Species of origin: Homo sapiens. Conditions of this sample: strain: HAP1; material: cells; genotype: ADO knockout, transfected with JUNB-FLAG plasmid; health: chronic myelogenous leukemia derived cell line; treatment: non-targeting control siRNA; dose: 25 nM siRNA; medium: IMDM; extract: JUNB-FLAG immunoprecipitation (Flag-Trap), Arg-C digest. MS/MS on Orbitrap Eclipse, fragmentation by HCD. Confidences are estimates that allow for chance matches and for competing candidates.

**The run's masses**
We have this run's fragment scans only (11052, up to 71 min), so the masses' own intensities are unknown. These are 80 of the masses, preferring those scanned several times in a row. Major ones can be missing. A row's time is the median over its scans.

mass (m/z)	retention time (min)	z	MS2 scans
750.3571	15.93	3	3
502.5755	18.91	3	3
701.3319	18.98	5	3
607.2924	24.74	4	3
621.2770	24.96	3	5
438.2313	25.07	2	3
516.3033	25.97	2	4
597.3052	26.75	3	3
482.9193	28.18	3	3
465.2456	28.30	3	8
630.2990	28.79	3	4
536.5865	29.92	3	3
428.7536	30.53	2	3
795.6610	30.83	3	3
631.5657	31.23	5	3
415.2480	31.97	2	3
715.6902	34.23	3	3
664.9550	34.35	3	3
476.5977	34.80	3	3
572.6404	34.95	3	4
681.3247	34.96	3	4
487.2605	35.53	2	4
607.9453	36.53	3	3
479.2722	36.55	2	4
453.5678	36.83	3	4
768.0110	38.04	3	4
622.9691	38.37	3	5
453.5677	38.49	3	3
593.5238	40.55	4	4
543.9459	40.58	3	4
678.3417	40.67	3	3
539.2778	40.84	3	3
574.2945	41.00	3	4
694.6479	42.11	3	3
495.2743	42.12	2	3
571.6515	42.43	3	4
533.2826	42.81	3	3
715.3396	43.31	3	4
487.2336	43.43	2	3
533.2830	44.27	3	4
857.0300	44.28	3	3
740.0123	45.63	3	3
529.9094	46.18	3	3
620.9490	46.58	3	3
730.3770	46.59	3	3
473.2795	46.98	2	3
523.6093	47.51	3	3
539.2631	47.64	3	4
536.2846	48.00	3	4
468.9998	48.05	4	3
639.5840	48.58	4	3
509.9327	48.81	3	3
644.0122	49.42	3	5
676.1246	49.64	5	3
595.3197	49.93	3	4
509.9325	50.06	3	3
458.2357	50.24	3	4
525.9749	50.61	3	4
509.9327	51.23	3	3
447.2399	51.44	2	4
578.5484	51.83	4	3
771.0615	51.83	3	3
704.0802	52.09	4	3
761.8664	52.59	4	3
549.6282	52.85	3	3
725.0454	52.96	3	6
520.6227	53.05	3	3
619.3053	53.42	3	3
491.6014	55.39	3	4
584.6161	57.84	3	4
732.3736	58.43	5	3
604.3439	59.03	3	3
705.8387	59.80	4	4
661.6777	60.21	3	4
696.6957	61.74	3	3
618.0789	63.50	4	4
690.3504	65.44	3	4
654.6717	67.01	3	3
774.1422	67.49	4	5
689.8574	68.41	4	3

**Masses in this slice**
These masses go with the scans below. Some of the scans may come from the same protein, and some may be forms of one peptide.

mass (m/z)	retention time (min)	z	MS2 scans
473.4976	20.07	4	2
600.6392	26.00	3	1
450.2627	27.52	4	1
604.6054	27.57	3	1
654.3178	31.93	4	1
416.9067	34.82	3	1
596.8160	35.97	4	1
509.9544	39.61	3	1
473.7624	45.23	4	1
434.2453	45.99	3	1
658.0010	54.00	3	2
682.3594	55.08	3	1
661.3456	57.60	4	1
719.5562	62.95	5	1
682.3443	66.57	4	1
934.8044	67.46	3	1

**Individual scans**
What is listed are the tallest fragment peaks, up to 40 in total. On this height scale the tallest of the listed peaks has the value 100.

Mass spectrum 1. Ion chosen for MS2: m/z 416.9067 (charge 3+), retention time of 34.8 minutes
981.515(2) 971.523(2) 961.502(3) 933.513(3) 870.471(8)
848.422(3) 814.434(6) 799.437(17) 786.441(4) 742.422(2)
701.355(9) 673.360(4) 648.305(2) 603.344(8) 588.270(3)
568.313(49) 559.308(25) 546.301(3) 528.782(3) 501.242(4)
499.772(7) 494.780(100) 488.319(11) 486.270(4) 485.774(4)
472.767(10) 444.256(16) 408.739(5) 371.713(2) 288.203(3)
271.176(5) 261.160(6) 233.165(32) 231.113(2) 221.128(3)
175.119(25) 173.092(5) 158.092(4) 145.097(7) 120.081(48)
Explained peaks:
* 175.119 = y1 +R
* 288.203 = y2 +I
* 488.319 = y4 +SI
* 603.344 = y5 +D
* 408.739 = y7(2+) +GR
* 444.256 = y8(2+) +A
* 494.780 = y9(2+) +T
* 568.313 = y10(2+) +F
* 261.160 = b2 +LF
* 848.422 = b8
* 961.502 = b9 +I
* 158.092 = y1-NH3
* 271.176 = y2-NH3
* 742.422 = y6-NH3
* 371.713 = y6-NH3(2+)
* 799.437 = y7-NH3
* 870.471 = y8-NH3
* 971.523 = y9-NH3
* 485.774 = y9-H2O(2+)
* 486.270 = y9-NH3(2+)
* 559.308 = y10-H2O(2+)
* 233.165 = a2
* 933.513 = a9
* 145.097 = internal TA-CO
* 173.092 = internal TA
* 120.081 = immonium F
Plausible peptides: {"LFTAGRDSIIR": 0.99}

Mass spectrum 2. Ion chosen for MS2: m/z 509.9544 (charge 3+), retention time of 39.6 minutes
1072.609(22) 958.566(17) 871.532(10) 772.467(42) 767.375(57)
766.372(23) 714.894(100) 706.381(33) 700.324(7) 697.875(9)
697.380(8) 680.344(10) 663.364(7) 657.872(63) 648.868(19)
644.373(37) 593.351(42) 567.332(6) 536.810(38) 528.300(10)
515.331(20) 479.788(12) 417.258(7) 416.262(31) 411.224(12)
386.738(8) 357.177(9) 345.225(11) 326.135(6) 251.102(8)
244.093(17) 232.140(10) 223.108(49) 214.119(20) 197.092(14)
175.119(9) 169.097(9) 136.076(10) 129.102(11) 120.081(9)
Explained peaks:
* 175.119 = y1 +R
* 232.140 = y2 +G
* 345.225 = y3 +L
* 416.262 = y4 +A
* 515.331 = y5 +V
* 644.373 = y6 +E
* 772.467 = y7 +K
* 386.738 = y7(2+)
* 871.532 = y8 +V
* 958.566 = y9 +S
* 479.788 = y9(2+)
* 1072.609 = y10 +N
* 536.810 = y10(2+)
* 593.351 = y11(2+) +L
* 657.872 = y12(2+) +E
* 714.894 = y13(2+) +N
* 214.119 = b2 +VN
* 648.868 = b12(2+)
* 528.300 = y10-NH3(2+)
* 706.381 = y13-NH3(2+)
* 197.092 = b2-NH3
* 326.135 = b3-NH3
* 244.093 = internal NE
* 357.177 = internal NEL
Plausible peptides: {"VNELNSVKEVALGR": 0.99}

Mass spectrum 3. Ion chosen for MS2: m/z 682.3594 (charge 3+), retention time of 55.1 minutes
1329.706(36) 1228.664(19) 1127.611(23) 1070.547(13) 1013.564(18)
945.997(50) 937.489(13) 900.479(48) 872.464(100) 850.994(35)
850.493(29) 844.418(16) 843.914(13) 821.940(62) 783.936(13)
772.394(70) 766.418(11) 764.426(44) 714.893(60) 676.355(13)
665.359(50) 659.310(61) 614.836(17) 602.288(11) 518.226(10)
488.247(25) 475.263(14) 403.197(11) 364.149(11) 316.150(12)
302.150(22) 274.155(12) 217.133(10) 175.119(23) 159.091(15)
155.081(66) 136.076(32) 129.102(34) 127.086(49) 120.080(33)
Explained peaks:
* 175.119 = y1 +R
* 488.247 = y4 +PTD
* 602.288 = y5 +N
* 659.310 = y6 +G
* 772.394 = y7 +L
* 1013.564 = y9 +LK
* 1127.611 = y10 +N
* 1228.664 = y11 +T
* 614.836 = y11(2+)
* 1329.706 = y12 +T
* 665.359 = y12(2+)
* 714.893 = y13(2+) +V
* 764.426 = y14(2+) +V
* 821.940 = y15(2+) +D
* 872.464 = y16(2+) +T
* 945.997 = y17(2+) +F
* 155.081 = b2 +GP
* 302.150 = b3 +F
* 403.197 = b4 +T
* 518.226 = b5 +D
* 937.489 = y17-NH3(2+)
* 127.086 = a2
* 274.155 = a3
* 676.355 = prec-H2O(3+)
* 316.150 = internal TDV
* 364.149 = internal FTD
* 120.080 = immonium F
Plausible peptides: {"GPFTDVVTTNLKLGNPTDR": 0.99}

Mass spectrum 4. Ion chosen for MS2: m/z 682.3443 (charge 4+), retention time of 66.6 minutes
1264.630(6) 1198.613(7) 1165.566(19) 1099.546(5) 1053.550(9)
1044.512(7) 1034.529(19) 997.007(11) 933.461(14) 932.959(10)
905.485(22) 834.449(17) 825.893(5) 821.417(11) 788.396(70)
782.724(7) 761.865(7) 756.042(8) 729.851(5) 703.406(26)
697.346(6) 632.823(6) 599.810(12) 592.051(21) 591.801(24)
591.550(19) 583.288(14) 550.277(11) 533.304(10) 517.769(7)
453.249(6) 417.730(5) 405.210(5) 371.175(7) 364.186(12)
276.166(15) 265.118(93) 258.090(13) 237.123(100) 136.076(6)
Explained peaks:
* 276.166 = y2 +TR
* 405.210 = y3 +E
* 533.304 = y4 +K
* 703.406 = y6 +GI
* 834.449 = y7 +M
* 417.730 = y7(2+)
* 905.485 = y8 +A
* 453.249 = y8(2+)
* 1034.529 = y9 +E
* 517.769 = y9(2+)
* 1165.566 = y10 +M
* 583.288 = y10(2+)
* 1264.630 = y11 +V
* 632.823 = y11(2+)
* 697.346 = y12(2+) +E
* 761.865 = y13(2+) +E
* 825.893 = y14(2+) +Q
* 932.959 = y16(2+) +TL
* 997.007 = y17(2+) +K
* 1053.550 = y18(2+) +L
* 756.042 = y19(3+) +C[Carbamidomethyl]
* 788.396 = y20(3+) +P
* 591.550 = y20(4+)
* 821.417 = y21(3+) +V
* 265.118 = b2 +TY
* 364.186 = b3 +V
* 237.123 = a2
* 258.090 = internal PC[Carbamidomethyl]
* 371.175 = internal PC[Carbamidomethyl]L
* 136.076 = immonium Y
* 591.801 = y20(4+) iso1
* 592.051 = y20(4+) iso2
* 933.461 = y16(2+) iso1
Plausible peptides: {"TYVPC[Carbamidomethyl]LKTLQEEVMEAMGIKETR": 0.99}

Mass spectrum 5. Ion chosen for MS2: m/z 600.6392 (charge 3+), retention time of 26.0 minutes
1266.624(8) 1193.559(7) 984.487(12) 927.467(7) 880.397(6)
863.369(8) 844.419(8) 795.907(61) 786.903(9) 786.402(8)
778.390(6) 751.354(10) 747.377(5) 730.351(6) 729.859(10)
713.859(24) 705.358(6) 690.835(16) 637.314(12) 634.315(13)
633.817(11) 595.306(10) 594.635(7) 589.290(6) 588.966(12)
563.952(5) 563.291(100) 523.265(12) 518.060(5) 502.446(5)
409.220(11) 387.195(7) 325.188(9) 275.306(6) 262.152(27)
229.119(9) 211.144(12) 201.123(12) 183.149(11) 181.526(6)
Explained peaks:
* 262.152 = y2 +SR
* 409.220 = y3 +F
* 523.265 = y4 +N
* 637.314 = y5 +N
* 751.354 = y6 +N
* 880.397 = y7 +E
* 1193.559 = y10 +ALE
* 729.859 = y12(2+) +HK
* 786.402 = y13(2+) +L
* 229.119 = b2 +EV
* 863.369 = y7-NH3
* 201.123 = a2
* 594.635 = prec-H2O(3+)
* 786.903 = y13(2+) iso1
Plausible peptides: {"EVLHKALEENNNFSR": 0.99}

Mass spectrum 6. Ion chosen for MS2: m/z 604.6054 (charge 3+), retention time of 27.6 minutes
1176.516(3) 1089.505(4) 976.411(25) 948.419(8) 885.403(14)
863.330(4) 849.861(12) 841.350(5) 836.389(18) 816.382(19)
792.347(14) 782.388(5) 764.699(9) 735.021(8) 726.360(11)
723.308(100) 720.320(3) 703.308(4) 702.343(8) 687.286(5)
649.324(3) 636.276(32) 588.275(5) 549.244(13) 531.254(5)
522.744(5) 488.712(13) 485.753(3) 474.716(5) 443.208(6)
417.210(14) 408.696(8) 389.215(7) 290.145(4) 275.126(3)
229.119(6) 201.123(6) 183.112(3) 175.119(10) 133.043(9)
Explained peaks:
* 175.119 = y1 +R
* 290.145 = y2 +D
* 389.215 = y3 +V
* 549.244 = y4 +C[Carbamidomethyl]
* 275.126 = y4(2+)
* 636.276 = y5 +S
* 723.308 = y6 +S
* 836.389 = y7 +L
* 792.347 = y13(2+)
* 849.861 = y14(2+) +D
* 229.119 = b2 +LD
* 702.343 = b6
* 816.382 = b7 +N
* 408.696 = b7(2+)
* 976.411 = b8 +C[Carbamidomethyl]
* 488.712 = b8(2+)
* 1089.505 = b9 +L
* 841.350 = y14-NH3(2+)
* 201.123 = a2
* 948.419 = a8
* 133.043 = immonium C(cam)
Plausible peptides: {"LDSRTENC[Carbamidomethyl]LSSC[Carbamidomethyl]VDR": 0.99}

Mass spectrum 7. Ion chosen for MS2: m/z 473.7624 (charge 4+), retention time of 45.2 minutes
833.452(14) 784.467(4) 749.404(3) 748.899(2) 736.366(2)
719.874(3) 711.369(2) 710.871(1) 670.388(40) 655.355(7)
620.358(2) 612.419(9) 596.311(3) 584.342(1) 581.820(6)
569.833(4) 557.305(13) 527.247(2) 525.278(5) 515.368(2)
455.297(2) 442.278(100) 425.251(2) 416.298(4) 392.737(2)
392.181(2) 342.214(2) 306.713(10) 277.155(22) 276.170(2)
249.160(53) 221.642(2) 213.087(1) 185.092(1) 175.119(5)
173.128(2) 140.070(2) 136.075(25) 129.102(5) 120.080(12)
Explained peaks:
* 175.119 = y1 +R
* 416.298 = y3 +LK
* 515.368 = y4 +V
* 612.419 = y5 +P
* 306.713 = y5(2+)
* 784.467 = y7 +GD
* 392.737 = y7(2+)
* 569.833 = y11(2+)
* 620.358 = y12(2+) +T
* 213.087 = b2-H2O
* 736.366 = b6-H2O
* 120.080 = immonium F
Plausible peptides: {"ETFFKTPGSLGDPVLKR": 0.90}
Likely co-fragmented peptide: LYLDPGLR (2+, m/z 473.77): b2 277.155, y4 442.278, y5 557.305, y6 670.388, y7 833.452

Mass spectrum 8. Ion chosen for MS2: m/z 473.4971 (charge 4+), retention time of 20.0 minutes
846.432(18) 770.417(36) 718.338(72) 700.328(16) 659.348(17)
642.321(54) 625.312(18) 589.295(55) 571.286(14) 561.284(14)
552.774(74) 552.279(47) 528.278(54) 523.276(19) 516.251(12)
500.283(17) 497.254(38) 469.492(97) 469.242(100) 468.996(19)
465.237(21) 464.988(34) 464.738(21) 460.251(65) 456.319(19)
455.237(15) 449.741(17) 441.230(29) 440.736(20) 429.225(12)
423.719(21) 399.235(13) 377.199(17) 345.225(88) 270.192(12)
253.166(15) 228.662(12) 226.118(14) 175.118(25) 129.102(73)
Explained peaks:
* 175.118 = y1 +R
* 345.225 = y3 +GL
* 460.251 = y4 +D
* 589.295 = y5 +E
* 718.338 = y6 +E
* 846.432 = y7 +K
* 423.719 = y7(2+)
* 497.254 = y8(2+) +F
* 561.284 = y9(2+) +Q
* 455.237 = y11(3+) +NK
* 270.192 = b2 +LR
* 399.235 = b3 +E
* 528.278 = b4 +E
* 642.321 = b5 +N
* 770.417 = b6 +K
* 449.741 = b7(2+) +Q
* 523.276 = b8(2+) +F
* 516.251 = b12(3+)
* 571.286 = y5-H2O
* 700.328 = y6-H2O
* 552.279 = y9-H2O(2+)
* 552.774 = y9-NH3(2+)
* 253.166 = b2-NH3
* 377.199 = b6-NH3(2+)
* 440.736 = b7-H2O(2+)
* 441.230 = b7-NH3(2+)
* 500.283 = a4
* 468.996 = prec-H2O(4+)
* 469.242 = prec-NH3(4+)
* 469.492 = prec-NH3(4+) iso1
Plausible peptides: {"LREENKQFKEEDGLR": 0.99}

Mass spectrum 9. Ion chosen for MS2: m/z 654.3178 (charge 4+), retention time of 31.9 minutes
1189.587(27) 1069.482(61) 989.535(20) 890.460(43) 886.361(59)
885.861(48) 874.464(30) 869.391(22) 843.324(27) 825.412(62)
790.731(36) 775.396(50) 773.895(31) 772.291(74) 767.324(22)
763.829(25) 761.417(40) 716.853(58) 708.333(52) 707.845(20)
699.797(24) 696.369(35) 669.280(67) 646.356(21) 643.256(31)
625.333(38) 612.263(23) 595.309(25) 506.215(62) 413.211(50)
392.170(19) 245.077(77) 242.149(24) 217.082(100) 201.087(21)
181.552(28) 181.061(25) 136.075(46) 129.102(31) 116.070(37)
Explained peaks:
* 116.070 = y1 +P
* 761.417 = y8
* 890.460 = y9 +E
* 989.535 = y10 +V
* 595.309 = y12(2+) +AE
* 716.853 = y14(2+) +QD
* 790.731 = y24(3+)
* 245.077 = b2 +DE
* 1069.482 = b11
* 707.845 = y14-H2O(2+)
* 708.333 = y14-NH3(2+)
* 217.082 = a2
Plausible peptides: {"DEPAKAGEAAELQDAEVESSAKSGKP": 0.90}

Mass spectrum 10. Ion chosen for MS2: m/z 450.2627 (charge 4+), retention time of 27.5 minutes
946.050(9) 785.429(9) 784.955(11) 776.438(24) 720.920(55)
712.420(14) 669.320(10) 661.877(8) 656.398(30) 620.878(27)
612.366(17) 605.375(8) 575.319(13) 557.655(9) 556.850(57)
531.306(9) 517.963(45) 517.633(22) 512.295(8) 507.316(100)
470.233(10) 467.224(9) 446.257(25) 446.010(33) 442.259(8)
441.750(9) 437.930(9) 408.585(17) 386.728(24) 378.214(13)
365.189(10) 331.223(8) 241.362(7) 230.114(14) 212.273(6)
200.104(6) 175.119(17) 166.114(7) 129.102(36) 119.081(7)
Explained peaks:
* 175.119 = y1 +R
* 331.223 = y2 +R
* 166.114 = y2(2+)
* 531.306 = y4 +AE
* 386.728 = y6(2+) +QL
* 507.316 = y8(2+) +LK
* 556.850 = y9(2+) +V
* 620.878 = y10(2+) +Q
* 656.398 = y11(2+) +A
* 437.930 = y11(3+)
* 720.920 = y12(2+) +E
* 784.955 = y13(2+) +Q
* 785.429 = b7
* 442.259 = y3-H2O
* 378.214 = y6-NH3(2+)
* 612.366 = y10-NH3(2+)
* 776.438 = y13-NH3(2+)
* 470.233 = b4-NH3
* 669.320 = b6-NH3
* 446.010 = prec-NH3(4+)
* 200.104 = internal AQ
* 230.114 = internal TQ
* 446.257 = prec-NH3(4+) iso1
Plausible peptides: {"KTQEAQVLKQLAERR": 0.99}

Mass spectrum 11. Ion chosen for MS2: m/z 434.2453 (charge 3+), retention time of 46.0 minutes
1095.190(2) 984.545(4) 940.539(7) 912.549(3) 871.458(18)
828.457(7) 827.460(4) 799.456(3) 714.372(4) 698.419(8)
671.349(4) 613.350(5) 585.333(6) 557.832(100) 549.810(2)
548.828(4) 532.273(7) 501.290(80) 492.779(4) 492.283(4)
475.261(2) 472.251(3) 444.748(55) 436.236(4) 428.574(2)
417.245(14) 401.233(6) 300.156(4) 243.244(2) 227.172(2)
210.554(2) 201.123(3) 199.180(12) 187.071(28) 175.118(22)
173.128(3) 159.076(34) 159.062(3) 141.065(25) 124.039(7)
Explained peaks:
* 175.118 = y1 +R
* 417.245 = y3 +IE
* 532.273 = y4 +D
* 401.233 = y6(2+) +LR
* 444.748 = y7(2+) +S
* 501.290 = y8(2+) +L
* 557.832 = y9(2+) +L
* 187.071 = b2 +GE
* 300.156 = b3 +L
* 613.350 = b6 +LSL
* 671.349 = y5-NH3
* 871.458 = y7-NH3
* 436.236 = y7-NH3(2+)
* 984.545 = y8-NH3
* 492.283 = y8-H2O(2+)
* 492.779 = y8-NH3(2+)
* 548.828 = y9-H2O(2+)
* 159.076 = a2
* 428.574 = prec-NH3(3+)
* 173.128 = internal LS-CO
* 201.123 = internal LS
* 472.251 = internal SLRD
Plausible peptides: {"GELLSLRDIER": 0.99}

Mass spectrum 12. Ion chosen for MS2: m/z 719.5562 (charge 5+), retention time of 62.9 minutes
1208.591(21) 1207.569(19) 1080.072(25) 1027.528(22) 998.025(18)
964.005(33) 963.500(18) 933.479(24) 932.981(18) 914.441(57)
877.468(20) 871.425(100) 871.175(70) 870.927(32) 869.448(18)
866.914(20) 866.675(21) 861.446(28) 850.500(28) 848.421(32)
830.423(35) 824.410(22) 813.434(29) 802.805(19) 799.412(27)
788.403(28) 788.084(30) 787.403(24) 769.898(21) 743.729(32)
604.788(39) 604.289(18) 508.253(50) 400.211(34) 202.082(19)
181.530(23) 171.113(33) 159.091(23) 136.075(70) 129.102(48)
Explained peaks:
* 508.253 = y4
* 799.412 = y6 +YK
* 400.211 = y6(2+)
* 914.441 = y7 +D
* 1027.528 = y8 +I
* 813.434 = y13(2+)
* 877.468 = y14(2+) +Q
* 998.025 = y16(2+) +LQ
* 743.729 = y18(3+) +AY
* 787.403 = y19(3+) +M
* 171.113 = b2 +LG
* 848.421 = b7
* 932.981 = y15-NH3(2+)
* 136.075 = immonium Y
* 933.479 = y15-NH3(2+) iso1
Plausible peptides: {"LGEEQKYEEQMAYLQQKELDLIDYKFGER": 0.90}

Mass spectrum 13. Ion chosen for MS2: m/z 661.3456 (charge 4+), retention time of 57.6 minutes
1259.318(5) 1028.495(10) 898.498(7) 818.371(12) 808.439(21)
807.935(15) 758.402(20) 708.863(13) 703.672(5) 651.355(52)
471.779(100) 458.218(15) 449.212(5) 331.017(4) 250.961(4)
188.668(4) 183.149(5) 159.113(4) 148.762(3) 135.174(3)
Explained peaks:
* 471.779 = y9(2+)
* 651.355 = y12(2+) +PFD
* 708.863 = y13(2+) +D
* 758.402 = y14(2+) +V
* 807.935 = y15(2+) +V
* 818.371 = b7
* 458.218 = b8(2+) +P
* 1028.495 = b9 +I
* 449.212 = b8-H2O(2+)
* 808.439 = y15(2+) iso1
Plausible peptides: {"C[Carbamidomethyl]EIKGTEPIVVDPFDPRGSGSLLR": 0.90}

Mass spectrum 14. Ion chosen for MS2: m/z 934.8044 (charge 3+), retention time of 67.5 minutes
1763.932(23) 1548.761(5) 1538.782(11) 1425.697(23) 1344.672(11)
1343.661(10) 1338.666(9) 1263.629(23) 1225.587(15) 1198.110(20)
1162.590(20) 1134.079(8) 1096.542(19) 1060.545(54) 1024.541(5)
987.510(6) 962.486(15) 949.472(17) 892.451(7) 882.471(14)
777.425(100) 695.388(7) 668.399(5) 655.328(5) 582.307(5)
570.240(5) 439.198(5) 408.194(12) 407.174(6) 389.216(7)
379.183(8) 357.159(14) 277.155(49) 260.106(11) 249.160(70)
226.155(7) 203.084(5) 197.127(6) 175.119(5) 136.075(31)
Explained peaks:
* 175.119 = y1 +R
* 777.425 = y7
* 389.216 = y7(2+)
* 892.451 = y8 +D
* 949.472 = y9 +G
* 1096.542 = y10 +F
* 1225.587 = y11 +E
* 1338.666 = y12 +L
* 1425.697 = y13 +S
* 1538.782 = y14 +L
* 1763.932 = y16 +PK
* 882.471 = y16(2+)
* 962.486 = y17(2+) +C[Carbamidomethyl]
* 1060.545 = y19(2+) +PV
* 1134.079 = y20(2+) +F
* 1162.590 = y21(2+) +G
* 1198.110 = y22(2+) +A
* 1263.629 = y23(2+) +M
* 277.155 = b2 +YI
* 408.194 = b3 +M
* 249.160 = a2
* 197.127 = internal PV
* 203.084 = internal MA
* 226.155 = internal PK
* 260.106 = internal VC[Carbamidomethyl]
* 357.159 = internal PVC[Carbamidomethyl]
* 407.174 = internal MAGF
* 582.307 = internal PVC[Carbamidomethyl]PK
* 668.399 = internal PKLSLE
* 695.388 = internal PVC[Carbamidomethyl]PKL
* 136.075 = immonium Y
Plausible peptides: {"YIMAGFPVC[Carbamidomethyl]PKLSLEFGDPASSLFR": 0.99}

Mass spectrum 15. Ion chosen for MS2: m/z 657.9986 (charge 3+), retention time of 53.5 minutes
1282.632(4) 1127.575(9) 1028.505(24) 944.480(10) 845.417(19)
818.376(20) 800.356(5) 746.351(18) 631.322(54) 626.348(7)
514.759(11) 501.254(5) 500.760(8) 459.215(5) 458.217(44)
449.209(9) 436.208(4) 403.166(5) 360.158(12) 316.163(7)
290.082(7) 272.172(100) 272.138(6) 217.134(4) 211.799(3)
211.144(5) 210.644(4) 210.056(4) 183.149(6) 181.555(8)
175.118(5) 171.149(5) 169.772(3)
Relative to scan 13, this peptide measures about 670.38 Da lighter. The peaks in common include that scan's b7, b8(2+) and b9. Moved by the same mass, divided by the ion's charge: that scan's y12(2+) to 316.163 (y5(2+) here).
Explained peaks:
* 175.118 = y1 +R
* 272.172 = y2 +P
* 631.322 = y5 +PFD
* 316.163 = y5(2+)
* 746.351 = y6 +D
* 845.417 = y7 +V
* 944.480 = y8 +V
* 290.082 = b2 +C[Carbamidomethyl]E
* 403.166 = b3 +I
* 818.376 = b7
* 458.217 = b8(2+) +P
* 1028.505 = b9 +I
* 514.759 = b9(2+)
* 1127.575 = b10 +V
* 800.356 = b7-H2O
* 449.209 = b8-H2O(2+)
* 183.149 = internal PI-CO
* 211.144 = internal PI
* 360.158 = internal DPF
Plausible peptides: {"C[Carbamidomethyl]EIKGTEPIVVDPFDPR": 0.99}

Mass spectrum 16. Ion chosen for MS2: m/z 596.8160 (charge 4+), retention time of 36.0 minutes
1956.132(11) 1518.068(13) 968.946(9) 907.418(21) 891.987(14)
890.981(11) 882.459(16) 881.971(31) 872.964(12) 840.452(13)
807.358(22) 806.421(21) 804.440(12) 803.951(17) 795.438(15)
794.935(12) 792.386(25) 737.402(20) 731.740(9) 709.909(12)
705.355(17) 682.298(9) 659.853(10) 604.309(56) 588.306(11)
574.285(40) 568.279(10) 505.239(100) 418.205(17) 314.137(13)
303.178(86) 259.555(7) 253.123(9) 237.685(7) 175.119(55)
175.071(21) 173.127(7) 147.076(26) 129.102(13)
Explained peaks:
* 175.119 = y1 +R
* 303.178 = y2 +Q
* 418.205 = y3 +D
* 505.239 = y4 +S
* 253.123 = y4(2+)
* 604.309 = y5 +V
* 705.355 = y6 +T
* 792.386 = y7 +S
* 907.418 = y8 +D
* 659.853 = y12(2+)
* 737.402 = y20(3+)
* 175.071 = b2 +SS
* 840.452 = b16(2+)
* 890.981 = b17(2+) +T
* 881.971 = b17-H2O(2+)
* 882.459 = b17-NH3(2+)
* 147.076 = a2
* 314.137 = internal PTD
Plausible peptides: {"SSPTDKHTLVKGIIDSTVSDQR": 0.90}

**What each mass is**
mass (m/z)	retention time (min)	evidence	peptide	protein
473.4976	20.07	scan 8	LREENKQFKEEDGLR	VAPB
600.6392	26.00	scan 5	EVLHKALEENNNFSR	STMN3
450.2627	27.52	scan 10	KTQEAQVLKQLAERR	STMN3
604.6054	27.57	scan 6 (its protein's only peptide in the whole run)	LDSRTENC[Carbamidomethyl]LSSC[Carbamidomethyl]VDR	TIMM8B (rests on one peptide)
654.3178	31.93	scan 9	DEPAKAGEAAELQDAEVESSAKSGKP	OGFR
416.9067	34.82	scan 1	LFTAGRDSIIR	WDR48
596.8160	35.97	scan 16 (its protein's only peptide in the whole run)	SSPTDKHTLVKGIIDSTVSDQR	ATP2B1 (rests on one peptide)
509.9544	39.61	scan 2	VNELNSVKEVALGR	AFTPH
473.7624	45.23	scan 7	ETFFKTPGSLGDPVLKR	E2F7
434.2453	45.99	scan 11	GELLSLRDIER	SDAD1
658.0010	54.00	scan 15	C[Carbamidomethyl]EIKGTEPIVVDPFDPR	CBL
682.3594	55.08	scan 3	GPFTDVVTTNLKLGNPTDR	VAPB
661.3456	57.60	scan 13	C[Carbamidomethyl]EIKGTEPIVVDPFDPRGSGSLLR	CBL
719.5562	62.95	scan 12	LGEEQKYEEQMAYLQQKELDLIDYKFGER	E2F7
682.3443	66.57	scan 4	TYVPC[Carbamidomethyl]LKTLQEEVMEAMGIKETR	MRPL24
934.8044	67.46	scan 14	YIMAGFPVC[Carbamidomethyl]PKLSLEFGDPASSLFR	PDE12

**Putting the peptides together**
- Scans 3 and 8: 2 peptides of Vesicle-associated membrane protein-associated protein B/C (VAPB, O95292). These scans cover residues 20-38 and 183-197 of its 243 residues.
- Scans 5 and 10: 2 peptides of Stathmin-3 (STMN3, Q9NZ72). These scans cover residues 97-111 and 116-130 of its 180 residues.
- Scans 7 and 12: 2 peptides of Transcription factor E2F7 (E2F7, Q96AV8). These scans cover residues 225-253 and 871-887 of its 911 residues.
- Scans 13 and 15: 2 peptides of E3 ubiquitin-protein ligase CBL (CBL, P22681). These scans cover residues 421-444 of its 906 residues.